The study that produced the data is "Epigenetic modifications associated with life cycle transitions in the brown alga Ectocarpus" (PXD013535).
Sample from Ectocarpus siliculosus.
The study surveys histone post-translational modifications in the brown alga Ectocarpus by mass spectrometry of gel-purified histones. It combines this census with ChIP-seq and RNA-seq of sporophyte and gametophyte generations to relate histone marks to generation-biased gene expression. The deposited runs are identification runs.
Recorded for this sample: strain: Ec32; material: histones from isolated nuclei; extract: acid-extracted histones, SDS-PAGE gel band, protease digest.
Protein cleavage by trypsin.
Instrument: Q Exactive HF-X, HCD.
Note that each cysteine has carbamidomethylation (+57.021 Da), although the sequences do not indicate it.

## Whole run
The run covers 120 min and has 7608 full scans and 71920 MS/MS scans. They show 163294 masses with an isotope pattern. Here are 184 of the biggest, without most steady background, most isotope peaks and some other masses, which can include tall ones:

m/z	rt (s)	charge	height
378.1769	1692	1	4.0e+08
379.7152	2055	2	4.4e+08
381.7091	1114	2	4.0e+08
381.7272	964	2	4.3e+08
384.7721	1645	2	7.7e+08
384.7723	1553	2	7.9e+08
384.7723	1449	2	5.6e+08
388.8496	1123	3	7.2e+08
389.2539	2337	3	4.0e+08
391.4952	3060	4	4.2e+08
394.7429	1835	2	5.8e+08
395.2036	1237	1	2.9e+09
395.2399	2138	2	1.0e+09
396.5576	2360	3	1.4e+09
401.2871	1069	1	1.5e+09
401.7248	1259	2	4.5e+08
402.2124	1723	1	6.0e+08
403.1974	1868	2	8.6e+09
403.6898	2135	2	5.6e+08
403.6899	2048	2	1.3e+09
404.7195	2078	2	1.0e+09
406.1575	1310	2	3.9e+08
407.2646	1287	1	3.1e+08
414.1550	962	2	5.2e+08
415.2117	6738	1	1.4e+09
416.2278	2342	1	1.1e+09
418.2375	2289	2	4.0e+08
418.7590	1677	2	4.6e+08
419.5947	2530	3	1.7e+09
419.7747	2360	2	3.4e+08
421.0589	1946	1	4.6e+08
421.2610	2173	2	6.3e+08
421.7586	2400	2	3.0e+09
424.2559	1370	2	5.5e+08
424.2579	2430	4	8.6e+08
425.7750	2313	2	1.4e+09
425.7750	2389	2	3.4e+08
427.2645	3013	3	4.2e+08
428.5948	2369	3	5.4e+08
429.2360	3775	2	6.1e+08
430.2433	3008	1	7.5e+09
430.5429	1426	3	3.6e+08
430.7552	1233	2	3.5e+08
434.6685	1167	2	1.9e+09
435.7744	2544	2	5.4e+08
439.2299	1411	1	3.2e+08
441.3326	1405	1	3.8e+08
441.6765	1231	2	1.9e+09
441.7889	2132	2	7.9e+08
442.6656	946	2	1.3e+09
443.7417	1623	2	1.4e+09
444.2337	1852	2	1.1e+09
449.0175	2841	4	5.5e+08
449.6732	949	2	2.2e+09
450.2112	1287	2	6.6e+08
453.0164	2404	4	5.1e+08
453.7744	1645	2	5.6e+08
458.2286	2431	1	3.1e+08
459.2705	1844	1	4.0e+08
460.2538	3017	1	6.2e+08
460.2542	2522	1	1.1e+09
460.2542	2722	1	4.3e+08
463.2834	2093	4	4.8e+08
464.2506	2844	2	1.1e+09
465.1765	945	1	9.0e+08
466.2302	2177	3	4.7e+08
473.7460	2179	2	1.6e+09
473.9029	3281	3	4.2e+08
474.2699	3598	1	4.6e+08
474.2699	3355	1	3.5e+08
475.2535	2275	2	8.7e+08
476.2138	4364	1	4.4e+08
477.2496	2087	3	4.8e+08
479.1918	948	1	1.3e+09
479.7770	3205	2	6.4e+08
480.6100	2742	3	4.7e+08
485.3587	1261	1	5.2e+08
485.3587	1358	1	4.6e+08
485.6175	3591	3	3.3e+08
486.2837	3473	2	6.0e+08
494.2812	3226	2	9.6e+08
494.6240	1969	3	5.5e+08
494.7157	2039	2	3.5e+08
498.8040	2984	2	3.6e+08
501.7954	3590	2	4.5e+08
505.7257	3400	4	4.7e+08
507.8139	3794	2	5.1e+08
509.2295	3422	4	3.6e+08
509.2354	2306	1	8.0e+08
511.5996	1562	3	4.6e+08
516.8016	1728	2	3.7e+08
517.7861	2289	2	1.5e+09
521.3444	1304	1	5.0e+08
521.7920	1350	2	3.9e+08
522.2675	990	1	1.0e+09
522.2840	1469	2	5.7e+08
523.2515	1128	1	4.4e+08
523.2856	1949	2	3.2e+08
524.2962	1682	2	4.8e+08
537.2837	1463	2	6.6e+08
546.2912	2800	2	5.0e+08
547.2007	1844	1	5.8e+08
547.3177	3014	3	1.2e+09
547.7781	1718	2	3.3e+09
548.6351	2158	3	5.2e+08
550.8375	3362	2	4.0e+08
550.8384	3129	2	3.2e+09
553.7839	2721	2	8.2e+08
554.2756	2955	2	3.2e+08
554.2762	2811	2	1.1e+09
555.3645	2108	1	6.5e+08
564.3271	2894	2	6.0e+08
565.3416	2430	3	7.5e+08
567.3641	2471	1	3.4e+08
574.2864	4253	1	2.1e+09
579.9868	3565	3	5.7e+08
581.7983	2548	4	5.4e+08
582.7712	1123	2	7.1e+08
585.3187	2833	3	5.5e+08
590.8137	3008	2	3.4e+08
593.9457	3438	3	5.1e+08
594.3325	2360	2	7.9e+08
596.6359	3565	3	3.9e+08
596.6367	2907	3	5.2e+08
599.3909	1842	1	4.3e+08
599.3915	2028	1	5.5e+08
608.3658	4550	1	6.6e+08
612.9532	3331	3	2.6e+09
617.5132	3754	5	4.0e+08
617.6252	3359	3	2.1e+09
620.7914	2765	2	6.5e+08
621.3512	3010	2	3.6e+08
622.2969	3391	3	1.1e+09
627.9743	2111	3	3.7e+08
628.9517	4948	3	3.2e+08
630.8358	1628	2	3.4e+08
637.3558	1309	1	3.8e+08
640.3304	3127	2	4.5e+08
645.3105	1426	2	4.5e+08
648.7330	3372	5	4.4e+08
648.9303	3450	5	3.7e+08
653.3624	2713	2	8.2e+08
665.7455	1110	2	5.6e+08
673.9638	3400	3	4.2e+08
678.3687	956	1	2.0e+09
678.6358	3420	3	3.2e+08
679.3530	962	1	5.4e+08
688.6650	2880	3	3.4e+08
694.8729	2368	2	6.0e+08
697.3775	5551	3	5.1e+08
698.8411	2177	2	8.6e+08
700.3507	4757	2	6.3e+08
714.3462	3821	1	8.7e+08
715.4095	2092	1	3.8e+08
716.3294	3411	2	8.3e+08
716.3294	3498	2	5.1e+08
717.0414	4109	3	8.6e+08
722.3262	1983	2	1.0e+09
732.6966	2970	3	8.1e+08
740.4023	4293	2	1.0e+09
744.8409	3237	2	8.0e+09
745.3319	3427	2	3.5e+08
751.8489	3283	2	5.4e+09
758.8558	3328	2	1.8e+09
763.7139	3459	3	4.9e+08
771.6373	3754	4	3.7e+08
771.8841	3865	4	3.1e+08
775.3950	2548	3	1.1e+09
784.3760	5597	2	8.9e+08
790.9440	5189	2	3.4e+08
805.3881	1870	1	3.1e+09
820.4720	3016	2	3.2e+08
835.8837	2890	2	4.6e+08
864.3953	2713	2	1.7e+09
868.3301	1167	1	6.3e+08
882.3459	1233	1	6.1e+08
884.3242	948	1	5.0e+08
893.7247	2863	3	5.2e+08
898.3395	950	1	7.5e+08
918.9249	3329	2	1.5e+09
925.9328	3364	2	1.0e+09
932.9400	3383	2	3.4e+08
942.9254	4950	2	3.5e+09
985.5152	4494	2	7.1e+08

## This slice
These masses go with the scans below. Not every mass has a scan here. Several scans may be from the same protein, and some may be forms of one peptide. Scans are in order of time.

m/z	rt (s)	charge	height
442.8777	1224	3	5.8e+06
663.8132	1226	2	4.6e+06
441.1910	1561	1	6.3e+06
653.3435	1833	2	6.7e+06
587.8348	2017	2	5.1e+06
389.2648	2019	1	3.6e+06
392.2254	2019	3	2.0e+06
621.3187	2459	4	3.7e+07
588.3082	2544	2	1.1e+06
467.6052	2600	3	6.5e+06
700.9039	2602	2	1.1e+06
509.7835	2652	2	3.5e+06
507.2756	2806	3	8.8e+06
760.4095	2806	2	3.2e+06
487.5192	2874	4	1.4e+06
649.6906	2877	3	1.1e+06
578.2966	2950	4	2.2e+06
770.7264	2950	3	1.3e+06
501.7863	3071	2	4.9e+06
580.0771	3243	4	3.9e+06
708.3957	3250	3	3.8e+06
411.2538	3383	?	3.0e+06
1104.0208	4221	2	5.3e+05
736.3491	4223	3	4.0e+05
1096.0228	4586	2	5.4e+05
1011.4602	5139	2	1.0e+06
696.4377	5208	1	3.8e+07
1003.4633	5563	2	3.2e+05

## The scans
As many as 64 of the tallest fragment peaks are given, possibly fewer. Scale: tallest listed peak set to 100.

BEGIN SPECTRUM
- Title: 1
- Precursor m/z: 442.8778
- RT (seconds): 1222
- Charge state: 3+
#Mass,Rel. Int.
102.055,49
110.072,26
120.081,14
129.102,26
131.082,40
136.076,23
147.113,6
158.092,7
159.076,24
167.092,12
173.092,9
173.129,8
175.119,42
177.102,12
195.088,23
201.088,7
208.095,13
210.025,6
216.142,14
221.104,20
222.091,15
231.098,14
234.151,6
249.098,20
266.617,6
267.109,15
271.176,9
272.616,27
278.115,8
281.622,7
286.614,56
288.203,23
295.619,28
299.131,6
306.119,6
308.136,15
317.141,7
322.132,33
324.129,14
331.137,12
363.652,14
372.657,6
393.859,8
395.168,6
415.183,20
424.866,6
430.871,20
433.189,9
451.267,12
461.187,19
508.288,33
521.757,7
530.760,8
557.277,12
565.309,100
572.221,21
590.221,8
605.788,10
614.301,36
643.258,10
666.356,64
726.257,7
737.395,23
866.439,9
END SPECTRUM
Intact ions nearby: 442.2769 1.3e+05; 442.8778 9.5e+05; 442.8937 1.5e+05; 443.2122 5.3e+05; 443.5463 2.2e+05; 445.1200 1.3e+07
Peak identities: [(175.119, "y1 +R"), (288.203, "y2 +I"), (451.267, "y3 +Y"), (508.288, "y4 +G"), (565.309, "y5 +G"), (666.356, "y6 +T"), (737.395, "y7 +A"), (866.439, "y8 +E"), (530.760, "y10++ +GH"), (267.109, "b2 +EH"), (324.129, "b3 +G"), (461.187, "b4 +H"), (231.098, "b4++"), (295.619, "b5++ +E"), (331.137, "b6++ +A"), (158.092, "y1-NH3"), (271.176, "y2-NH3"), (521.757, "y10-H2O++"), (249.098, "b2-H2O"), (306.119, "b3-H2O"), (222.091, "b4-H2O++"), (572.221, "b5-H2O"), (286.614, "b5-H2O++"), (643.258, "b6-H2O"), (322.132, "b6-H2O++"), (372.657, "b7-H2O++"), (102.055, "a1"), (131.082, "int TG-CO"), (159.076, "int TG"), (167.092, "int HG-CO"), (173.092, "int AT"), (195.088, "int HG"), (201.088, "int EA"), (278.115, "int GGY"), (395.168, "int GHEA"), (110.072, "imm H"), (136.076, "imm Y")]
First choice: EHGHEATGGYIR
Confidence in the match: confident, 99%

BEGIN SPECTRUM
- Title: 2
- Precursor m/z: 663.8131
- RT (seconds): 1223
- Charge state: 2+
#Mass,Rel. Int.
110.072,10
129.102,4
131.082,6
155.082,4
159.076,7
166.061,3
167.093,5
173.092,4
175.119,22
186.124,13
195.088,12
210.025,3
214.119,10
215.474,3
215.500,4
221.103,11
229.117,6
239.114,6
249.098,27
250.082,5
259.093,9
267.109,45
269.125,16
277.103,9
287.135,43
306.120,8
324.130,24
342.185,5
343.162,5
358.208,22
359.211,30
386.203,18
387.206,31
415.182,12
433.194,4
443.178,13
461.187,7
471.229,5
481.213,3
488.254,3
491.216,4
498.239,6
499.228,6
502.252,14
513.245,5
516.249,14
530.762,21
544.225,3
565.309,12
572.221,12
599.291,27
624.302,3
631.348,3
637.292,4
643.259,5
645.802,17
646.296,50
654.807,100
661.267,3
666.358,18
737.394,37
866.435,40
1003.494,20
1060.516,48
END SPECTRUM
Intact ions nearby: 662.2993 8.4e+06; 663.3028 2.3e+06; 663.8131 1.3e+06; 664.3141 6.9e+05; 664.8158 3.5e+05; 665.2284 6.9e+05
Same neutral mass as scan 1, at another charge and at about the same time. Shared peaks include scan 1's b3, b4, y1, y5, y6, y7, y8 and y10++.
Peak identities: [(175.119, "y1 +R"), (565.309, "y5"), (666.358, "y6 +T"), (737.394, "y7 +A"), (866.435, "y8 +E"), (1003.494, "y9 +H"), (502.252, "y9++"), (1060.516, "y10 +G"), (530.762, "y10++"), (599.291, "y11++ +H"), (267.109, "b2 +EH"), (324.130, "b3 +G"), (461.187, "b4 +H"), (661.267, "b6 +EA"), (249.098, "b2-H2O"), (306.120, "b3-H2O"), (443.178, "b4-H2O"), (572.221, "b5-H2O"), (643.259, "b6-H2O"), (239.114, "a2"), (433.194, "a4"), (654.807, "precursor-H2O++"), (131.082, "int TG-CO"), (155.082, "int AT-H2O"), (159.076, "int TG"), (167.093, "int HG-CO"), (173.092, "int AT"), (195.088, "int HG"), (287.135, "int ATGG"), (110.072, "imm H")]
First choice: EHGHEATGGYIR
Confidence in the match: confident, 99%

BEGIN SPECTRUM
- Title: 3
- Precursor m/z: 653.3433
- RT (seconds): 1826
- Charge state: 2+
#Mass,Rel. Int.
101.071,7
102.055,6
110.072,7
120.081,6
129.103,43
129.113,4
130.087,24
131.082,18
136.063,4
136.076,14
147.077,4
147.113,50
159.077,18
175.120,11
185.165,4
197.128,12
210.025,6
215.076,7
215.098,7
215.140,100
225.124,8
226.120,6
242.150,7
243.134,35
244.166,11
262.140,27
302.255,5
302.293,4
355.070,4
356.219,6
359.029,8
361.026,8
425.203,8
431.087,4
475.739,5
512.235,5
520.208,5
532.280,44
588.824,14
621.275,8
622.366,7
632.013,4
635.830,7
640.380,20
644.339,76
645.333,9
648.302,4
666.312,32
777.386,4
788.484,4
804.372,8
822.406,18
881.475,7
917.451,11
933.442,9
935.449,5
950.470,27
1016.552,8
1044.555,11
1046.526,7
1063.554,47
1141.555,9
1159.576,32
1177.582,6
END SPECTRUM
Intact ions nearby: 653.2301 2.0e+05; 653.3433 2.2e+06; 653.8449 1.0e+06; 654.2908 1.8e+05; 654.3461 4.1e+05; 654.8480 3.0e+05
Peak identities: [(147.113, "y1 +K"), (262.140, "y2 +D"), (425.203, "y3 +Y"), (512.235, "y4 +S"), (666.312, "y6 +PG"), (822.406, "y7 +R"), (950.470, "y8 +Q"), (475.739, "y8++"), (1063.554, "y9 +L"), (532.280, "y9++"), (588.824, "y10++ +I"), (243.134, "b2 +EI"), (356.219, "b3 +L"), (640.380, "b5 +QR"), (1044.555, "b9"), (1159.576, "b10 +D"), (129.103, "y1-H2O"), (130.087, "y1-NH3"), (648.302, "y6-H2O"), (933.442, "y8-NH3"), (1046.526, "y9-NH3"), (225.124, "b2-H2O"), (622.366, "b5-H2O"), (1141.555, "b10-H2O"), (102.055, "a1"), (215.140, "a2"), (1016.552, "a9"), (644.339, "precursor-H2O++"), (242.150, "int LQ"), (520.208, "int PGSYD"), (101.071, "imm Q"), (129.113, "imm R"), (136.076, "imm Y")]
First choice: EILQRPGSYDK
Confidence in the match: confident, 99%

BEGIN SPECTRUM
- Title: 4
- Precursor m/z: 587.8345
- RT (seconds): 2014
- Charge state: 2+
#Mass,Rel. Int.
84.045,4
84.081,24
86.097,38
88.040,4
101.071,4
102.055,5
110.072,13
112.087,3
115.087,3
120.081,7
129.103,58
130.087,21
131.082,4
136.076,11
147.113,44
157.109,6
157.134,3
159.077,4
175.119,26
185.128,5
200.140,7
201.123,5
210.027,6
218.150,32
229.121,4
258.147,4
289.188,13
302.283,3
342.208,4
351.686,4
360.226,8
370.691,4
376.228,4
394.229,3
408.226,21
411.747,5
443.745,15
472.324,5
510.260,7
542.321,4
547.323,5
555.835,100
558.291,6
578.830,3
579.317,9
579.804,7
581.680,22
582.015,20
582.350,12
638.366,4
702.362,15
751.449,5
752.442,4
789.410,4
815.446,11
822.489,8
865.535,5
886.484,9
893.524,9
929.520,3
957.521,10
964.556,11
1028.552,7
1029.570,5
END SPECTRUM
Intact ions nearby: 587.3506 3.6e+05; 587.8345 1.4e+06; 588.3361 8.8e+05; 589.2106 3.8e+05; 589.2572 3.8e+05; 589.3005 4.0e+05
Peak identities: [(147.113, "y1 +K"), (218.150, "y2 +A"), (289.188, "y3 +A"), (360.226, "y4 +A"), (702.362, "b6"), (351.686, "b6++"), (815.446, "b7 +L"), (408.226, "b7++"), (886.484, "b8 +A"), (443.745, "b8++"), (957.521, "b9 +A"), (1028.552, "b10 +A"), (129.103, "y1-H2O"), (130.087, "y1-NH3"), (200.140, "y2-H2O"), (201.123, "y2-NH3"), (638.366, "b6-CH4SO"), (751.449, "b7-CH4SO"), (822.489, "b8-CH4SO"), (893.524, "b9-CH4SO"), (964.556, "b10-CH4SO"), (929.520, "a9"), (555.835, "precursor-CH4SO++"), (578.830, "precursor-H2O++"), (579.317, "precursor-NH3++"), (84.045, "imm E-H2O"), (84.081, "imm K-NH3"), (86.097, "imm L/I"), (102.055, "imm E"), (112.087, "imm R-NH3")]
First choice: RM(ox)VEGILAAAK
Confidence in the match: confident, 99%

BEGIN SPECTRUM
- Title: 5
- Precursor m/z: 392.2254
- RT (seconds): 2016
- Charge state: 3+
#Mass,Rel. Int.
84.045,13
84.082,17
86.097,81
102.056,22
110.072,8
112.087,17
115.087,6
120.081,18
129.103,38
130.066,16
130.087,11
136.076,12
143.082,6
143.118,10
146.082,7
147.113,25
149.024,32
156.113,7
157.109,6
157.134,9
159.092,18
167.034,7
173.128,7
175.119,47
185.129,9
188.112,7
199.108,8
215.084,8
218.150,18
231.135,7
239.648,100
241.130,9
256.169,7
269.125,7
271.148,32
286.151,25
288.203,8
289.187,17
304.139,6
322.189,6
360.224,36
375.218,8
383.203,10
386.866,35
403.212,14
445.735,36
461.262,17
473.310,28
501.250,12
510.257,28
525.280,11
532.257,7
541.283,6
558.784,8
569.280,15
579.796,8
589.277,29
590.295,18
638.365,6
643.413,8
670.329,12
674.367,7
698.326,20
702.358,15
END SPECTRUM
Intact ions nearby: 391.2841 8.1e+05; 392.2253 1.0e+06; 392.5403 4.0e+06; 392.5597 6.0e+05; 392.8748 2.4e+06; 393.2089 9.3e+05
The same neutral mass as scan 4, at another charge and at about the same time. The peaks in common include scan 4's b6, y1, y2, y3 and y4.
Peak identities: [(147.113, "y1 +K"), (218.150, "y2 +A"), (289.187, "y3 +A"), (360.224, "y4 +A"), (473.310, "y5 +L"), (643.413, "y7 +GI"), (403.212, "b3 +RM(ox)V"), (532.257, "b4 +E"), (589.277, "b5 +G"), (702.358, "b6 +I"), (129.103, "y1-H2O"), (130.087, "y1-NH3"), (525.280, "b5-CH4SO"), (638.365, "b6-CH4SO"), (375.218, "a3"), (674.367, "a6"), (84.045, "imm E-H2O"), (84.082, "imm K-NH3"), (86.097, "imm L/I"), (102.056, "imm E"), (112.087, "imm R-NH3")]
First choice: RM(ox)VEGILAAAK
Confidence in the match: confident, 99%

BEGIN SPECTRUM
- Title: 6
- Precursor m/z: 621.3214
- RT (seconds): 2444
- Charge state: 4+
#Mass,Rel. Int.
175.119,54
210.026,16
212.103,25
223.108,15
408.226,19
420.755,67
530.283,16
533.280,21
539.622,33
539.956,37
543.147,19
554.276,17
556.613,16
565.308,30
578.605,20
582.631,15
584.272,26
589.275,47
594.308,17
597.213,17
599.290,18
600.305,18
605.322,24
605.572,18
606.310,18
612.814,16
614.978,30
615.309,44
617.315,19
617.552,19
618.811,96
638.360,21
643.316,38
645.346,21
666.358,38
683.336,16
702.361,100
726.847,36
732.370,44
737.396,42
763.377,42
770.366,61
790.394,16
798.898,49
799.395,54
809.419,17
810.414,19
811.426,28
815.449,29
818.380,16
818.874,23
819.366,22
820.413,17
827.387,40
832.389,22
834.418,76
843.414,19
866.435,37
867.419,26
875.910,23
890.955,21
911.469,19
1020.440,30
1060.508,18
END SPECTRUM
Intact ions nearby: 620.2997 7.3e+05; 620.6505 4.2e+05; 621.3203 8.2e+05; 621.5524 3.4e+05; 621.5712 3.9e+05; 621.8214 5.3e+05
Relative to scan 4, the neutral mass is about 1307.60 Da heavier. The peaks in common include that scan's b6, b7 and b7++.
Peak identities: [(175.119, "y1 +R"), (565.308, "y5"), (666.358, "y6 +T"), (737.396, "y7 +A"), (866.435, "y8 +E"), (1060.508, "y10 +GH"), (599.290, "y11++ +H"), (763.377, "y14++ +AKE"), (798.898, "y15++ +A"), (834.418, "y16++ +A"), (556.613, "y16+++"), (890.955, "y17++ +L"), (594.308, "y17+++"), (589.275, "b5"), (702.361, "b6 +I"), (815.449, "b7 +L"), (408.226, "b7++"), (539.622, "b15+++"), (582.631, "b16+++ +E"), (606.310, "b17+++ +A"), (732.370, "b21+++"), (790.394, "y15-NH3++"), (638.360, "b6-CH4SO"), (605.322, "precursor-CH4SO++++"), (539.956, "b15+++ iso1"), (605.572, "precursor-CH4SO++++ iso1"), (799.395, "y15++ iso1")]
First choice: RM(ox)VEGILAAAKEHGHEATGGYIR
Confidence in the match: confident, 99%

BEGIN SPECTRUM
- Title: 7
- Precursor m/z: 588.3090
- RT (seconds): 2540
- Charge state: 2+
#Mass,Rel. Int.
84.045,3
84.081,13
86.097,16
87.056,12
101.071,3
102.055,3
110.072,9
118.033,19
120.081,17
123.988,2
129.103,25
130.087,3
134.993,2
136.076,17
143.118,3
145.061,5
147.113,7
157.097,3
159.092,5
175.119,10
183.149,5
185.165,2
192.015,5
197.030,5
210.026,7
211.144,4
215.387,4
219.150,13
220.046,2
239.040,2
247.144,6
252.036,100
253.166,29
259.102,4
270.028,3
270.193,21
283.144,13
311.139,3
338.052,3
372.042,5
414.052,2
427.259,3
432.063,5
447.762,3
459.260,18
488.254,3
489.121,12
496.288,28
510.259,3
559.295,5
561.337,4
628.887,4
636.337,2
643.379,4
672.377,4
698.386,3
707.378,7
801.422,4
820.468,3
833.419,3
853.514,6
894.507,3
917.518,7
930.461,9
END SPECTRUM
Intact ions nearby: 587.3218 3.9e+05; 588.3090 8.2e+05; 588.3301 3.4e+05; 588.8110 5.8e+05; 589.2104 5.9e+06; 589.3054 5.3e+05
Peak identities: [(147.113, "y1 +K"), (636.337, "y6"), (707.378, "y7 +A"), (820.468, "y8 +L"), (917.518, "y9 +P"), (459.260, "y9++"), (145.061, "b2 +SG"), (259.102, "b3 +N"), (129.103, "y1-H2O"), (130.087, "y1-NH3"), (643.379, "y7-CH4SO"), (853.514, "y9-CH4SO"), (427.259, "y9-CH4SO++"), (84.081, "imm K-NH3"), (86.097, "imm L/I"), (87.056, "imm N")]
First choice: SGNPLAM(ox)TAGIK
Confidence in the match: probable, 85%

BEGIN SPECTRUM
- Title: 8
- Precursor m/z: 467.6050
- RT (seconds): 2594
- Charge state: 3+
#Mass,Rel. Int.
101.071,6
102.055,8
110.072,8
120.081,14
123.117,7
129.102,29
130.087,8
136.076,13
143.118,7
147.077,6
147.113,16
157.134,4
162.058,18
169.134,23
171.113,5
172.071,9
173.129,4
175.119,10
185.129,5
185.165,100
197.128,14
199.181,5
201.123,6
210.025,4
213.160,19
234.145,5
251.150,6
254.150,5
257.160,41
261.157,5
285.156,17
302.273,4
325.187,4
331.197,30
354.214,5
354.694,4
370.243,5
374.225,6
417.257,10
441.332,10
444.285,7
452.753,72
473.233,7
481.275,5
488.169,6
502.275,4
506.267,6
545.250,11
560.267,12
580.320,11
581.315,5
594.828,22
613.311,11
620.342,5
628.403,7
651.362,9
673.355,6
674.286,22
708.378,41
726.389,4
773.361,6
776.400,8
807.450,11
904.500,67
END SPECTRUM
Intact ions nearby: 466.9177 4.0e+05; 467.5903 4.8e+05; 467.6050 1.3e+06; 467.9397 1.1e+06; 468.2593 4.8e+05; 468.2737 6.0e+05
Peak identities: [(147.113, "y1 +K"), (417.257, "y4 +GGR"), (580.320, "y5 +Y"), (651.362, "y6 +A"), (708.378, "y7 +G"), (354.694, "y7++"), (807.450, "y8 +V"), (904.500, "y9 +P"), (452.753, "y9++"), (594.828, "y13++"), (213.160, "b2 +VI"), (129.102, "y1-H2O"), (130.087, "y1-NH3"), (185.165, "a2"), (143.118, "int IG-CO"), (169.134, "int PV-CO"), (171.113, "int IG"), (172.071, "int GGG"), (197.128, "int PV"), (254.150, "int PVG"), (285.156, "int IGGG"), (325.187, "int GGLP"), (136.076, "imm Y")]
First choice: VIGGGLPVGAYGGRK
Confidence in the match: confident, 99%
Probable co-eluting peptide: HIYAQIISPDGGK/3 at m/z 466.92, with b2 251.150, y3 261.157, y5 473.233, y6 560.267, b5 613.311, y7 673.355, b6 726.389

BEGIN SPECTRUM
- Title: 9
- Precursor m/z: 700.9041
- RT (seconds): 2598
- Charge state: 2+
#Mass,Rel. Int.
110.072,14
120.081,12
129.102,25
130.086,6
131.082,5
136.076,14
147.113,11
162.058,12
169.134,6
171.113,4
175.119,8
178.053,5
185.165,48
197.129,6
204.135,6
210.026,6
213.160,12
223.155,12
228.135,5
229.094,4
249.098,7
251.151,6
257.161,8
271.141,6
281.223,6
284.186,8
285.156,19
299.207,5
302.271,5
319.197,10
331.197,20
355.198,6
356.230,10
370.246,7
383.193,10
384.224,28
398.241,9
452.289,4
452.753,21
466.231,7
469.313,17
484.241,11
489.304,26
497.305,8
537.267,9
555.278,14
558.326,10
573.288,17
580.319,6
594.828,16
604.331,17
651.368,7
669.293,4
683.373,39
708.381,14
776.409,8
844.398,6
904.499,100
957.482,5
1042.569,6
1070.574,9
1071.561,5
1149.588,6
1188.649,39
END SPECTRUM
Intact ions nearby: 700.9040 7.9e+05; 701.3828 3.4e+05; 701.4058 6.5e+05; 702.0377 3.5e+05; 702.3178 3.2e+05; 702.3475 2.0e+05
Same neutral mass as scan 8, in a different charge state and at about the same time. Recurring here: scan 8's b2, y1, y5, y7, y9, y9++ and y13++.
Peak identities: [(147.113, "y1 +K"), (580.319, "y5"), (708.381, "y7 +GA"), (904.499, "y9 +PV"), (452.753, "y9++"), (1188.649, "y13"), (594.828, "y13++"), (213.160, "b2 +VI"), (384.224, "b5 +GGG"), (497.305, "b6 +L"), (129.102, "y1-H2O"), (130.086, "y1-NH3"), (185.165, "a2"), (356.230, "a5"), (469.313, "a6"), (228.135, "int IGG"), (285.156, "int IGGG"), (136.076, "imm Y")]
First choice: VIGGGLPVGAYGGRK
Confidence in the match: confident, 99%

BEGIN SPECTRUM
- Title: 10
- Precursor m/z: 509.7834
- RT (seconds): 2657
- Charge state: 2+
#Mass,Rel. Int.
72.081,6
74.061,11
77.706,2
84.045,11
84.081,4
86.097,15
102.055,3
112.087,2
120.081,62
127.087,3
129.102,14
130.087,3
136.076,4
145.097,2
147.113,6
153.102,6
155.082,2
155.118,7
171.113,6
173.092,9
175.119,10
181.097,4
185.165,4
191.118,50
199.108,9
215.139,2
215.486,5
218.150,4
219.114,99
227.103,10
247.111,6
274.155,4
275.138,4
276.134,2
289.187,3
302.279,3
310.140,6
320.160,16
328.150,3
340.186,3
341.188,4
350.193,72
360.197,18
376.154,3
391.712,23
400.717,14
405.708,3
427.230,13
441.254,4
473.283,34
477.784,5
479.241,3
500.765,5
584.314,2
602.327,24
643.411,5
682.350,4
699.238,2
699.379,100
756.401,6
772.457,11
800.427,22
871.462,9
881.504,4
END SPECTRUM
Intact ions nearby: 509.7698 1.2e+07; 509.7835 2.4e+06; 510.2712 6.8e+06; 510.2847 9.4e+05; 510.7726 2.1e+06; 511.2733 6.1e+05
Relative to scan 5, the neutral mass is about 156.10 Da lighter. The peaks in common include scan 5's y1, y2, y3 and y7. Shifted by that mass: that scan's b3 to 247.111 (b2 here), b4 to 376.154 (b3 here).
Peak identities: [(147.113, "y1 +K"), (218.150, "y2 +A"), (289.187, "y3 +A"), (643.411, "y7"), (772.457, "y8 +E"), (247.111, "b2 +M(ox)V"), (376.154, "b3 +E"), (129.102, "y1-H2O"), (130.087, "y1-NH3"), (219.114, "a2"), (477.784, "precursor-CH4SO++"), (72.081, "imm V"), (84.045, "imm E-H2O"), (84.081, "imm K-NH3"), (86.097, "imm L/I"), (102.055, "imm E")]
First choice: M(ox)VEGILAAAK
Confidence in the match: confident, 99%
Probable co-eluting peptide: FATPELGQR/2 at m/z 509.77, with y1 175.119, b3 320.160, y3 360.197, y4 473.283, y5 602.327, y6 699.379, y7 800.427, y8 871.462

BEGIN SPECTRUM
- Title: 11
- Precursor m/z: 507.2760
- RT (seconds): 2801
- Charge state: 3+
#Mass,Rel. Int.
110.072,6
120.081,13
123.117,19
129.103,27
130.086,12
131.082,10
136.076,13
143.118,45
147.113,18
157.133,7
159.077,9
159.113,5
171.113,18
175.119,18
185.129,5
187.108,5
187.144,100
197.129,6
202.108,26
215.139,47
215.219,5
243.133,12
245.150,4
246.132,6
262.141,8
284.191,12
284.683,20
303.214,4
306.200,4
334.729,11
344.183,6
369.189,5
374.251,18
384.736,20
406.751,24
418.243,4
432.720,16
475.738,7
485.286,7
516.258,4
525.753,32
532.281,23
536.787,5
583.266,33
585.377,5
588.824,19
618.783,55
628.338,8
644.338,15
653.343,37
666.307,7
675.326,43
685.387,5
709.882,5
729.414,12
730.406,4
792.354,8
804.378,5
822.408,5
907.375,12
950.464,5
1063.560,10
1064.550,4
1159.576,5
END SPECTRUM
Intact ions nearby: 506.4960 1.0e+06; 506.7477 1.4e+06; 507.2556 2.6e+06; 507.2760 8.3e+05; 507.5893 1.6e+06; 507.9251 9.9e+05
Against scan 3, the neutral mass is about 214.13 Da heavier. Shared peaks include that scan's y2, y6, y7, y8, y8++, y9, y9++ and y10++.
Peak identities: [(147.113, "y1 +K"), (262.141, "y2 +D"), (666.307, "y6"), (822.408, "y7 +R"), (950.464, "y8 +Q"), (475.738, "y8++"), (1063.560, "y9 +L"), (532.281, "y9++"), (588.824, "y10++ +I"), (653.343, "y11++ +E"), (709.882, "y12++ +L"), (215.139, "b2 +TL"), (344.183, "b3 +E"), (129.103, "y1-H2O"), (130.086, "y1-NH3"), (644.338, "y11-H2O++"), (197.129, "b2-H2O"), (187.144, "a2"), (136.076, "imm Y")]
First choice: TLEILQRPGSYDK
Confidence in the match: confident, 99%

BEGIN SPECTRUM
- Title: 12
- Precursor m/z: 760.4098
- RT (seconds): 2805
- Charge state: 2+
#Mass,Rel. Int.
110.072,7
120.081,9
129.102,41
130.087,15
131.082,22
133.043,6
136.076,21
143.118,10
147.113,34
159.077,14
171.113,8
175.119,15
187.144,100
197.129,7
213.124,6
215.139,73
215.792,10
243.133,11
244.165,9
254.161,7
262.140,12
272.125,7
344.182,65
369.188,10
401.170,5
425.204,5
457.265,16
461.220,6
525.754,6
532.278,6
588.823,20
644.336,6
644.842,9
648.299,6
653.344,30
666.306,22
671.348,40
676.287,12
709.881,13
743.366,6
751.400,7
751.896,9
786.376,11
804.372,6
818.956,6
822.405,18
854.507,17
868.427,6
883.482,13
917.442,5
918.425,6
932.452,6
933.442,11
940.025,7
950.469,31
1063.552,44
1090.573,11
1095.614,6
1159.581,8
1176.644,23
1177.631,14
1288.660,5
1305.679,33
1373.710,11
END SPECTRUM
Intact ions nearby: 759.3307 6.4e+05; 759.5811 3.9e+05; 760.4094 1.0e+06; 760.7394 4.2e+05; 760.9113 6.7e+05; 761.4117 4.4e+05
Same neutral mass as scan 11, at another charge and at about the same time. Recurring here: that scan's y6, y7, y8, y9, y9++, y10++, y11++ and y12++.
Peak identities: [(147.113, "y1 +K"), (262.140, "y2 +D"), (425.204, "y3 +Y"), (666.306, "y6 +PGS"), (822.405, "y7 +R"), (950.469, "y8 +Q"), (1063.552, "y9 +L"), (532.278, "y9++"), (1176.644, "y10 +I"), (588.823, "y10++"), (1305.679, "y11 +E"), (653.344, "y11++"), (709.881, "y12++ +L"), (215.139, "b2 +TL"), (344.182, "b3 +E"), (457.265, "b4 +I"), (854.507, "b7 +LQR"), (1095.614, "b10 +PGS"), (1373.710, "b12 +YD"), (129.102, "y1-H2O"), (130.087, "y1-NH3"), (648.299, "y6-H2O"), (932.452, "y8-H2O"), (933.442, "y8-NH3"), (1288.660, "y11-NH3"), (644.336, "y11-H2O++"), (197.129, "b2-H2O"), (187.144, "a2"), (751.400, "precursor-H2O++"), (751.896, "precursor-NH3++"), (243.133, "int LE"), (254.161, "int RP"), (136.076, "imm Y"), (644.842, "y11-H2O++ iso1")]
First choice: TLEILQRPGSYDK
Confidence in the match: confident, 99%

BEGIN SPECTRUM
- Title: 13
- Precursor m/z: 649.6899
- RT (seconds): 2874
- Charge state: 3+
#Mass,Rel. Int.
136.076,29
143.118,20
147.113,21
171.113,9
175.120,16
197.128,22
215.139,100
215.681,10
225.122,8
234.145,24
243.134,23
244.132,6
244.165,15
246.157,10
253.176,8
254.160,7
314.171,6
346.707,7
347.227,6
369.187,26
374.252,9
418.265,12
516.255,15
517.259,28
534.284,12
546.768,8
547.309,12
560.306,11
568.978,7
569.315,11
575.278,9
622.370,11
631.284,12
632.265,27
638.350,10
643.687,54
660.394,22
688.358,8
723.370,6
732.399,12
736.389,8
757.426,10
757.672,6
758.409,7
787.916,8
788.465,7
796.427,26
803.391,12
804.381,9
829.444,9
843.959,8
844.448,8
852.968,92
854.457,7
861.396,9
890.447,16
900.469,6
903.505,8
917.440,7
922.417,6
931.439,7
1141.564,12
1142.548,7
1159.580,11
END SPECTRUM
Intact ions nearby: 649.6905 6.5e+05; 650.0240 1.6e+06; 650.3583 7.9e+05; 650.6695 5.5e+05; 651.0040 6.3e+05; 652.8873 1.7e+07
Relative to scan 3, the neutral mass is about 641.38 Da heavier. Shared peaks include scan 3's b2, b10 and y1. Moved by the same mass, divided by the ion's charge: that scan's y2 to 903.505 (y8 here), y8++ to 796.427 (y14++ here), y9++ to 852.968 (y15++ here).
Peak identities: [(147.113, "y1 +K"), (234.145, "y2 +S"), (347.227, "y3 +L"), (418.265, "y4 +A"), (547.309, "y5 +E"), (660.394, "y6 +L"), (903.505, "y8 +DK"), (732.399, "y13++"), (796.427, "y14++ +Q"), (852.968, "y15++ +L"), (568.978, "y15+++"), (243.134, "b2 +EI"), (1159.580, "b10"), (787.916, "y14-NH3++"), (843.959, "y15-H2O++"), (844.448, "y15-NH3++"), (225.122, "b2-H2O"), (622.370, "b5-H2O"), (1141.564, "b10-H2O"), (1142.548, "b10-NH3"), (215.139, "a2"), (643.687, "precursor-H2O+++"), (244.132, "int DK"), (254.160, "int RP"), (314.171, "int LEA"), (136.076, "imm Y"), (569.315, "y15+++ iso1")]
First choice: EILQRPGSYDKLEALSK
Confidence in the match: confident, 99%

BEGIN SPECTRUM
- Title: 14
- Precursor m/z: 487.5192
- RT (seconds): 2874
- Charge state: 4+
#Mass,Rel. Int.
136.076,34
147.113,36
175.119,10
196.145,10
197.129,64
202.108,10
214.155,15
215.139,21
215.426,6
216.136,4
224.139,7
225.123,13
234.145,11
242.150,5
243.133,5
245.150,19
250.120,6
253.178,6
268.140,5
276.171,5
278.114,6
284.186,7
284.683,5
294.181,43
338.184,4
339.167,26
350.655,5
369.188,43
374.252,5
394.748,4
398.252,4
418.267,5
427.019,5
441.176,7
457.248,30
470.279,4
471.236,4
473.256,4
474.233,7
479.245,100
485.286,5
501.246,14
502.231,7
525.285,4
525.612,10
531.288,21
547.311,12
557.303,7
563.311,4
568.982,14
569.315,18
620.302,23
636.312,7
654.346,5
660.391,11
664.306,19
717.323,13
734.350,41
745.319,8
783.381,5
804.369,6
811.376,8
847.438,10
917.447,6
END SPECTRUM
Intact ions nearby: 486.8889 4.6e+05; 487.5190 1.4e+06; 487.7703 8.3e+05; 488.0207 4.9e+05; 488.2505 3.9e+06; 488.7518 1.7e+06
The same neutral mass as scan 13, in a different charge state and at about the same time. Shared peaks include that scan's b2, y1, y2, y4, y5, y6 and y15+++.
Peak identities: [(147.113, "y1 +K"), (234.145, "y2 +S"), (418.267, "y4 +AL"), (547.311, "y5 +E"), (660.391, "y6 +L"), (394.748, "y7++ +K"), (654.346, "y12++"), (531.288, "y14+++ +QR"), (568.982, "y15+++ +L"), (243.133, "b2 +EI"), (216.136, "y2-H2O"), (525.285, "y9-NH3++"), (225.123, "b2-H2O"), (215.139, "a2"), (398.252, "int LQR"), (136.076, "imm Y"), (569.315, "y15+++ iso1")]
First choice: EILQRPGSYDKLEALSK
Confidence in the match: confident, 99%

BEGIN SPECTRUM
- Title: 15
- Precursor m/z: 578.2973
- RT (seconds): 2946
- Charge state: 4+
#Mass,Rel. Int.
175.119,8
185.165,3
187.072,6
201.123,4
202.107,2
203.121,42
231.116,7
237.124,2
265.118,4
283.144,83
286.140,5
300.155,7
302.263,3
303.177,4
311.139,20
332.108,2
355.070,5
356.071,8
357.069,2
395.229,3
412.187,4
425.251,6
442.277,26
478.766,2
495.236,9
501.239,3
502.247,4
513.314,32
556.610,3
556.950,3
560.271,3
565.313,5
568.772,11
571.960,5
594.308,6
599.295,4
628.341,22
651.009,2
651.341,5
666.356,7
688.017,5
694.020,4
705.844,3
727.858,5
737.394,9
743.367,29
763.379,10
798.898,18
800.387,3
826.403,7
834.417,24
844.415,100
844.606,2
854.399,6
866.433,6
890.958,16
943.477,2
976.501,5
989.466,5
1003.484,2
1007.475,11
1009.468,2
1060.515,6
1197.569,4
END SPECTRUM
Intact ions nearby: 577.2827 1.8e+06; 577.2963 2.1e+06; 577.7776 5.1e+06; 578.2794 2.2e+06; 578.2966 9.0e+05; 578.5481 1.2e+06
Against scan 2, the neutral mass is about 983.55 Da heavier. Shared peaks include that scan's y5, y6, y7, y8, y9, y9++, y10 and y11++.
Peak identities: [(175.119, "y1 +R"), (565.313, "y5"), (666.356, "y6 +T"), (737.394, "y7 +A"), (866.433, "y8 +E"), (1003.484, "y9 +H"), (502.247, "y9++"), (1060.515, "y10 +G"), (1197.569, "y11 +H"), (599.295, "y11++"), (727.858, "y13++ +KE"), (763.379, "y14++ +A"), (798.898, "y15++ +A"), (834.417, "y16++ +A"), (556.610, "y16+++"), (890.958, "y17++ +L"), (594.308, "y17+++"), (651.009, "y19+++ +GI"), (694.020, "y20+++ +E"), (231.116, "b2 +MV"), (203.121, "a2"), (286.140, "int VEG"), (300.155, "int EGI"), (651.341, "y19+++ iso1")]
First choice: MVEGILAAAKEHGHEATGGYIR
Confidence in the match: confident, 99%
Probable co-eluting peptide: FYTDDAPGLR/2 at m/z 577.78, with b2 311.139, b3 412.187, y4 442.277, y5 513.314, y6 628.341, y7 743.367, y8 844.415, y9 1007.475

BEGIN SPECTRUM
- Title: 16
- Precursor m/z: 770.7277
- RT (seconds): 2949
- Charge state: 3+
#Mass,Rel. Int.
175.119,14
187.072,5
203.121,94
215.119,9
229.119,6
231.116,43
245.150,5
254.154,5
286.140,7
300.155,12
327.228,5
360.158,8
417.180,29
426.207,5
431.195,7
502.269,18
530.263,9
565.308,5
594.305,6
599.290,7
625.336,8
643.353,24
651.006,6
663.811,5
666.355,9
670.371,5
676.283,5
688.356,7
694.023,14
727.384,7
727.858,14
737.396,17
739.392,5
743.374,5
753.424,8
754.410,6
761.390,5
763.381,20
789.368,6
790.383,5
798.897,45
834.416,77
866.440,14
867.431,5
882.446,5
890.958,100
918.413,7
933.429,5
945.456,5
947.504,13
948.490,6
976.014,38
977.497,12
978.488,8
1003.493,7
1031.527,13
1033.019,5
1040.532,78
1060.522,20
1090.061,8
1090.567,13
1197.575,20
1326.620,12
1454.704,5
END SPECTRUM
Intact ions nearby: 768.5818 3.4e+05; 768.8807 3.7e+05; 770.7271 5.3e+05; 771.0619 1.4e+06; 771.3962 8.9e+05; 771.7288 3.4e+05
Same neutral mass as scan 15, in a different charge state and at about the same time. The peaks in common include scan 15's y11++, y13++, y14++, y15++, y16++, y17++, y19+++ and y20+++.
Peak identities: [(175.119, "y1 +R"), (565.308, "y5"), (666.355, "y6 +T"), (737.396, "y7 +A"), (866.440, "y8 +E"), (1003.493, "y9 +H"), (1060.522, "y10 +G"), (1197.575, "y11 +H"), (599.290, "y11++"), (1326.620, "y12 +E"), (663.811, "y12++"), (1454.704, "y13 +K"), (727.858, "y13++"), (763.381, "y14++ +A"), (798.897, "y15++ +A"), (834.416, "y16++ +A"), (890.958, "y17++ +L"), (947.504, "y18++ +I"), (976.014, "y19++ +G"), (651.006, "y19+++"), (1040.532, "y20++ +E"), (694.023, "y20+++"), (1090.061, "y21++ +V"), (231.116, "b2 +MV"), (360.158, "b3 +E"), (417.180, "b4 +G"), (530.263, "b5 +I"), (643.353, "b6 +L"), (790.383, "y15-NH3++"), (882.446, "y17-NH3++"), (1031.527, "y20-H2O++"), (625.336, "b6-H2O"), (203.121, "a2"), (502.269, "a5"), (187.072, "int EG"), (229.119, "int VE"), (286.140, "int VEG"), (300.155, "int EGI"), (1090.567, "y21++ iso1")]
First choice: MVEGILAAAKEHGHEATGGYIR
Confidence in the match: confident, 99%

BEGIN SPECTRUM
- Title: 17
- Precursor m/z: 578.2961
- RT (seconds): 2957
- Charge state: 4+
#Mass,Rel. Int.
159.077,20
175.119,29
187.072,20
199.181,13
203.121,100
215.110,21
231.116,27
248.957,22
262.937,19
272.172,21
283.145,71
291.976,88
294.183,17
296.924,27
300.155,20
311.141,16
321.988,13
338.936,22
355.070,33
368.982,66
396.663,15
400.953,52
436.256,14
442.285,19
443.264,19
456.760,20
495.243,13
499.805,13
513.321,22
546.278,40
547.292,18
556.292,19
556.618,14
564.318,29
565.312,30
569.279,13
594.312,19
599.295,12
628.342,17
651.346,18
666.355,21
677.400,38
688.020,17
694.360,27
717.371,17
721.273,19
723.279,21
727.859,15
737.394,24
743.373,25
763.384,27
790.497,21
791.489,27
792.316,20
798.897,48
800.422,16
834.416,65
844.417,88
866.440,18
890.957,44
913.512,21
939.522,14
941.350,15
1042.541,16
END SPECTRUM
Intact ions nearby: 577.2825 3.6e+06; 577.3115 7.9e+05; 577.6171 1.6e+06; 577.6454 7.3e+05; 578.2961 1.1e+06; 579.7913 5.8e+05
The same precursor as scan 15 and at about the same time. Shared peaks include scan 15's y11++, y13++, y14++, y15++, y16++, y16+++, y17++ and y17+++.
Peak identities: [(175.119, "y1 +R"), (565.312, "y5"), (666.355, "y6 +T"), (737.394, "y7 +A"), (866.440, "y8 +E"), (599.295, "y11++ +HGH"), (727.859, "y13++ +KE"), (763.384, "y14++ +A"), (798.897, "y15++ +A"), (834.416, "y16++ +A"), (556.618, "y16+++"), (890.957, "y17++ +L"), (594.312, "y17+++"), (231.116, "b2 +MV"), (203.121, "a2"), (300.155, "int EGI")]
First choice: MVEGILAAAKEHGHEATGGYIR
Confidence in the match: confident, 99%
Probable co-eluting peptide: KSEDM(ox)NAM(ox)IIQAAFK/3 at m/z 576.95, with y2 294.183, y4 436.256, y5 564.318, y6 677.400, b7 792.316

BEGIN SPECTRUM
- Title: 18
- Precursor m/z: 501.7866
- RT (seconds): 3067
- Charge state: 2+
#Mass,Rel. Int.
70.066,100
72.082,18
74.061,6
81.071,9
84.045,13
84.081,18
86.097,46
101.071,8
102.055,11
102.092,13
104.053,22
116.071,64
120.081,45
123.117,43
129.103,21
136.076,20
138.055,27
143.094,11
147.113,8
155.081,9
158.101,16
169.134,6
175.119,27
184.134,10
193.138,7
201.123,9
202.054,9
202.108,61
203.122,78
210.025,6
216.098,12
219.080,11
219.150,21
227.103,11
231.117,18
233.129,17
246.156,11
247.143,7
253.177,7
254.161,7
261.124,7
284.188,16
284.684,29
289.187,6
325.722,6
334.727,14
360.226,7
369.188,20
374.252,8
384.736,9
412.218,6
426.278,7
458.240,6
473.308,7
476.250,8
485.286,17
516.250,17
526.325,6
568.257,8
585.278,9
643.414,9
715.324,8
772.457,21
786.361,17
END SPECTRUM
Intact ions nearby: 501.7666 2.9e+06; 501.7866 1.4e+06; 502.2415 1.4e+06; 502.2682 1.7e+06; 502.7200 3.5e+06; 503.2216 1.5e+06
Compared with scan 10, this peptide measures about 15.99 Da lighter. The peaks in common include scan 10's y1, y3, y7 and y8. Shifted by that mass: that scan's b2 to 231.117.
Peak identities: [(147.113, "y1 +K"), (289.187, "y3 +AA"), (360.226, "y4 +A"), (473.308, "y5 +L"), (643.414, "y7 +GI"), (772.457, "y8 +E"), (231.117, "b2 +MV"), (129.103, "y1-H2O"), (201.123, "y2-NH3"), (203.122, "a2"), (72.082, "imm V"), (84.045, "imm E-H2O"), (84.081, "imm K-NH3"), (86.097, "imm L/I"), (102.055, "imm E"), (104.053, "imm M")]
First choice: MVEGILAAAK
Confidence in the match: confident, 99%

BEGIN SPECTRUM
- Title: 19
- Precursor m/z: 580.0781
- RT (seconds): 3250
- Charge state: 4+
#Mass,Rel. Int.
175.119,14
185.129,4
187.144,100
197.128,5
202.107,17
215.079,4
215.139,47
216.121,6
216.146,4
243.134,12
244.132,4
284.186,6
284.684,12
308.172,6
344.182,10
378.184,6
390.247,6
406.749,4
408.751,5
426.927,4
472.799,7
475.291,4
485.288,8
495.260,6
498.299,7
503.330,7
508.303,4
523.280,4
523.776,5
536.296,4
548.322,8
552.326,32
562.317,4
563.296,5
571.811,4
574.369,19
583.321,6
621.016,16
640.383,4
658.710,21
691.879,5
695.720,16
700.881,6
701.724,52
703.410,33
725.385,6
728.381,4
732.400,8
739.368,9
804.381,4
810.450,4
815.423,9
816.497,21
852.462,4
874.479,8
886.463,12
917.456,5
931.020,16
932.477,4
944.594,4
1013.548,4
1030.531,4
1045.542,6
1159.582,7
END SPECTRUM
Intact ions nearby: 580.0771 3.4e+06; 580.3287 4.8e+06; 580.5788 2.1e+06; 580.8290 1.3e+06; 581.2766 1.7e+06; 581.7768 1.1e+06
Against scan 11, the neutral mass is about 797.48 Da heavier. The peaks in common include that scan's b2 and b3. Shifted by that mass, divided by the ion's charge: scan 11's y1 to 944.594 (y8 here), y8++ to 874.479 (y15++ here), y9++ to 931.020 (y16++ here).
Peak identities: [(175.119, "y1 +R"), (390.247, "y3 +SK"), (503.330, "y4 +L"), (574.369, "y5 +A"), (703.410, "y6 +E"), (816.497, "y7 +L"), (408.751, "y7++"), (944.594, "y8 +K"), (472.799, "y8++"), (732.400, "y13++"), (810.450, "y14++ +R"), (874.479, "y15++ +Q"), (583.321, "y15+++"), (931.020, "y16++ +L"), (621.016, "y16+++"), (658.710, "y17+++ +I"), (701.724, "y18+++ +E"), (215.139, "b2 +TL"), (344.182, "b3 +E"), (197.128, "b2-H2O"), (187.144, "a2"), (185.129, "int AL"), (243.134, "int LE")]
First choice: TLEILQRPGSYDKLEALSKR
Confidence in the match: confident, 99%

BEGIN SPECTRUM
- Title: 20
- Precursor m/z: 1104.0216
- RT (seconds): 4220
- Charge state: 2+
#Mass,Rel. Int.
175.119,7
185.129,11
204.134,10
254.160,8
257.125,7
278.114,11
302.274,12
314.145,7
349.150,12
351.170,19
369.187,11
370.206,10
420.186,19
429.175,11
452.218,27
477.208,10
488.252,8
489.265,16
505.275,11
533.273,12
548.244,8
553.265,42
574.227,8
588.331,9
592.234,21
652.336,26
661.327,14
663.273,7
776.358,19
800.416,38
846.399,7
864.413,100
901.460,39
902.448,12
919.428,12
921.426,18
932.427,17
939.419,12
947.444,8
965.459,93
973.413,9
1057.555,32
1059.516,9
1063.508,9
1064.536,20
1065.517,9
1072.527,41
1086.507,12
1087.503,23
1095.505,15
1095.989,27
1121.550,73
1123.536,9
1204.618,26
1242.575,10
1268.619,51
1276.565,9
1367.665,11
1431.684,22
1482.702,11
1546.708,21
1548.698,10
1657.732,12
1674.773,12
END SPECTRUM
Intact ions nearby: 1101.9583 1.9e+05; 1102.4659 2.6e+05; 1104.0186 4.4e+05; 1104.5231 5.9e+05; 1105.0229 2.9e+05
Peak identities: [(204.134, "y2 +GK"), (351.170, "y3 +M(ox)"), (452.218, "y4 +T"), (553.265, "y5 +T"), (652.336, "y6 +V"), (864.413, "y8 +PD"), (965.459, "y9 +T"), (1064.536, "y10 +V"), (1121.550, "y11 +G"), (1268.619, "y12 +F"), (1431.684, "y13 +Y"), (1546.708, "y14 +D"), (1674.773, "y15 +Q"), (185.129, "b2 +IA"), (533.273, "b6"), (661.327, "b7 +Q"), (776.358, "b8 +D"), (939.419, "b9 +Y"), (1242.575, "b12 +FGV"), (489.265, "y5-CH4SO"), (800.416, "y8-CH4SO"), (846.399, "y8-H2O"), (901.460, "y9-CH4SO"), (947.444, "y9-H2O"), (1057.555, "y11-CH4SO"), (1204.618, "y12-CH4SO"), (1482.702, "y14-CH4SO"), (1657.732, "y15-NH3"), (505.275, "a6"), (1095.505, "precursor-NH3++"), (257.125, "int GAQ"), (278.114, "int YGG"), (314.145, "int GGAQ"), (349.150, "int AYGG")]
First choice: IAYGGAQDYFGVTPDVTTM(ox)GK
Confidence in the match: confident, 99%

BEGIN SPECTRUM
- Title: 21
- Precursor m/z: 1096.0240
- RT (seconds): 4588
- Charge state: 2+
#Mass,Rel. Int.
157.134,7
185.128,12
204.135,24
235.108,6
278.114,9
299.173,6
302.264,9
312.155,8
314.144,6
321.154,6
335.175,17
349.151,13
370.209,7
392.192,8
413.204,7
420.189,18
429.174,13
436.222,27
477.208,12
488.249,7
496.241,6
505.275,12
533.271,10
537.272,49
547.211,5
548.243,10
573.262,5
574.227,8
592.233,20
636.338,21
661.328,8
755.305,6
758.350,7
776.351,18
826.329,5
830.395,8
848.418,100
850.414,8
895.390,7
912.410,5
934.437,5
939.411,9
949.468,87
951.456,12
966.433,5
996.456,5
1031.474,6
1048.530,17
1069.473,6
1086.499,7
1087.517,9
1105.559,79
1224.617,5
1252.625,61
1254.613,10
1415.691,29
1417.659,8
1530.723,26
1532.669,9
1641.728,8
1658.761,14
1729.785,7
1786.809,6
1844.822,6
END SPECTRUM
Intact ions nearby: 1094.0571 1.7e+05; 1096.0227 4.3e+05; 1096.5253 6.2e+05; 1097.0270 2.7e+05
Against scan 20, the neutral mass is about 16.00 Da lighter. Shared peaks include scan 20's b2, b6, b7, b8, b9 and y2. Shifted by that mass: scan 20's y3 to 335.175, y4 to 436.222, y5 to 537.272, y6 to 636.338, y8 to 848.418.
Peak identities: [(204.135, "y2 +GK"), (335.175, "y3 +M"), (436.222, "y4 +T"), (537.272, "y5 +T"), (636.338, "y6 +V"), (848.418, "y8 +PD"), (949.468, "y9 +T"), (1048.530, "y10 +V"), (1105.559, "y11 +G"), (1252.625, "y12 +F"), (1415.691, "y13 +Y"), (1530.723, "y14 +D"), (1658.761, "y15 +Q"), (1729.785, "y16 +A"), (1786.809, "y17 +G"), (185.128, "b2 +IA"), (533.271, "b6"), (661.328, "b7 +Q"), (776.351, "b8 +D"), (939.411, "b9 +Y"), (1086.499, "b10 +F"), (830.395, "y8-H2O"), (1641.728, "y15-NH3"), (758.350, "b8-H2O"), (1069.473, "b10-NH3"), (157.134, "a2"), (505.275, "a6"), (1087.517, "precursor-NH3++"), (235.108, "int AY"), (278.114, "int YGG"), (312.155, "int PDV"), (314.144, "int GGAQ"), (349.151, "int AYGG"), (413.204, "int VTPD")]
First choice: IAYGGAQDYFGVTPDVTTMGK
Confidence in the match: confident, 99%

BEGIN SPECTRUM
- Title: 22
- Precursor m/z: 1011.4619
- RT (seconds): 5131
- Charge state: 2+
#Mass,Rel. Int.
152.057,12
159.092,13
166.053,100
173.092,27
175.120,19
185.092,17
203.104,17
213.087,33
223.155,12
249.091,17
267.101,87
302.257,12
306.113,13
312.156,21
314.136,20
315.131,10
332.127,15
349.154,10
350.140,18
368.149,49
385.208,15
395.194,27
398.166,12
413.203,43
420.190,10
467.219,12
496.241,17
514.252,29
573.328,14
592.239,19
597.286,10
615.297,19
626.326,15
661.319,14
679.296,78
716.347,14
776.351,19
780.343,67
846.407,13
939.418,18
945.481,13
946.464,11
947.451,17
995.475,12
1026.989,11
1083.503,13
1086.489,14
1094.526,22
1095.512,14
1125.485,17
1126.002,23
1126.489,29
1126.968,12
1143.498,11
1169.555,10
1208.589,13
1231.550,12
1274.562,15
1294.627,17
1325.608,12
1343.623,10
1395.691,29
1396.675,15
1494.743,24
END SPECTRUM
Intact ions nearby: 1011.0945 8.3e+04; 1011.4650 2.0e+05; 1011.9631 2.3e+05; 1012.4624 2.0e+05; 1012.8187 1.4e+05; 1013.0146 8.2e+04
Compared with scan 20, the neutral mass is about 185.12 Da lighter. Shared peaks include that scan's b8 and b9. Moved by the same mass: scan 20's y3 to 166.053 (y1 here), y4 to 267.101 (y2 here), y5 to 368.149 (y3 here), y6 to 467.219 (y4 here), y8 to 679.296 (y6 here).
Peak identities: [(166.053, "y1 +M(ox)"), (267.101, "y2 +T"), (368.149, "y3 +T"), (467.219, "y4 +V"), (679.296, "y6 +PD"), (780.343, "y7 +T"), (1083.503, "y10 +FGV"), (776.351, "b8"), (939.418, "b9 +Y"), (1086.489, "b10 +F"), (1143.498, "b11 +G"), (1343.623, "b13 +VT"), (203.104, "y2-CH4SO"), (249.091, "y2-H2O"), (350.140, "y3-H2O"), (615.297, "y6-CH4SO"), (716.347, "y7-CH4SO"), (1126.489, "b11-NH3"), (1325.608, "b13-H2O"), (185.092, "int PD-CO"), (213.087, "int PD"), (312.156, "int PDV"), (314.136, "int TPD"), (315.131, "int AQD"), (413.203, "int VTPD"), (514.252, "int PDVTT")]
First choice: IAYGGAQDYFGVTPDVTTM(ox)
Confidence in the match: confident, 99%

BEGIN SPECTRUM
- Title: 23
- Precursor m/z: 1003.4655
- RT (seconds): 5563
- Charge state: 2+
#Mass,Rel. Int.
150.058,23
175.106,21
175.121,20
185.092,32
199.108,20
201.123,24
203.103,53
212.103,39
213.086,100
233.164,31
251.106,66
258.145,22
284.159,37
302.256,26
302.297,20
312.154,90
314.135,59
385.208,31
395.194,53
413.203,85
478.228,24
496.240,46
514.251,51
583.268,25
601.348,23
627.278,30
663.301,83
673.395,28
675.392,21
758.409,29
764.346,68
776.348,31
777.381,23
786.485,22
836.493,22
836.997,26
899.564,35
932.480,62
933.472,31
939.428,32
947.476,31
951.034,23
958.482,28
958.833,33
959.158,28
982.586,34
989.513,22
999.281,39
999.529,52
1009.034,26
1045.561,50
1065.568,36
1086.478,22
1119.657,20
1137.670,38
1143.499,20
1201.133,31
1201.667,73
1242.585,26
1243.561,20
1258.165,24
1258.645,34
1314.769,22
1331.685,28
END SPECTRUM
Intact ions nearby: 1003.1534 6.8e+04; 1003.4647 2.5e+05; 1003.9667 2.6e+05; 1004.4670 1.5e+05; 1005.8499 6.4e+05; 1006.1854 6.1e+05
Against scan 22, this peptide measures about 15.99 Da lighter. Recurring here: that scan's b8, b9, b10 and b11. Moved by the same mass: scan 22's y1 to 150.058, y2 to 251.106, y6 to 663.301, y7 to 764.346.
Peak identities: [(150.058, "y1 +M"), (251.106, "y2 +T"), (663.301, "y6"), (764.346, "y7 +T"), (776.348, "b8"), (939.428, "b9 +Y"), (1086.478, "b10 +F"), (1143.499, "b11 +G"), (1242.585, "b12 +V")]
First choice: IAYGGAQDYFGVTPDVTTM
Confidence in the match: probable, 90%

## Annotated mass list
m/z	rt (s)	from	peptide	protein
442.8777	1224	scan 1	EHGHEATGGYIR	GSA
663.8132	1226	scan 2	EHGHEATGGYIR	GSA
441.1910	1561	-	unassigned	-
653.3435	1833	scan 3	EILQRPGSYDK	GSA
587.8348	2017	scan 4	RM(ox)VEGILAAAK	GSA
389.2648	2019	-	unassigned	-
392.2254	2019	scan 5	RM(ox)VEGILAAAK	GSA
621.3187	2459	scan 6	RM(ox)VEGILAAAKEHGHEATGGYIR	GSA
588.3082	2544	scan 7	SGNPLAM(ox)TAGIK	GSA
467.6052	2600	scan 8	VIGGGLPVGAYGGRK	GSA
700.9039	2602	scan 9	VIGGGLPVGAYGGRK	GSA
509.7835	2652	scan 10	M(ox)VEGILAAAK	GSA
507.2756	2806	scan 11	TLEILQRPGSYDK	GSA
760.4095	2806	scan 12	TLEILQRPGSYDK	GSA
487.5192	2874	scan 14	EILQRPGSYDKLEALSK	GSA
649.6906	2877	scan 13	EILQRPGSYDKLEALSK	GSA
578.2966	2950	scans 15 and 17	MVEGILAAAKEHGHEATGGYIR	GSA
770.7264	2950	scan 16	MVEGILAAAKEHGHEATGGYIR	GSA
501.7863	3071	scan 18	MVEGILAAAK	GSA
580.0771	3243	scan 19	TLEILQRPGSYDKLEALSKR	GSA
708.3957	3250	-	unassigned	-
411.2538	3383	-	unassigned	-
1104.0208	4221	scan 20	IAYGGAQDYFGVTPDVTTM(ox)GK	GSA
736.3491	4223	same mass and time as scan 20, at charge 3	IAYGGAQDYFGVTPDVTTM(ox)GK	GSA
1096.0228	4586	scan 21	IAYGGAQDYFGVTPDVTTMGK	GSA
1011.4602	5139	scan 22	IAYGGAQDYFGVTPDVTTM(ox)	GSA
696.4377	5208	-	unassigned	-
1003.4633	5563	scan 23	IAYGGAQDYFGVTPDVTTM	GSA

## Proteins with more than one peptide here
- Scans 1, 2, 3, 4, 5, 6, 7, 8, 9, 10, 11, 12, 13, 14, 15, 16, 17, 18, 19, 20, 21, 22 and 23: 13 peptides of glutamate-1-semialdehyde 2,1-aminomutase (GSA, D7G5Q0). These scans cover residues 302-337 and 356-409 of its 482 residues.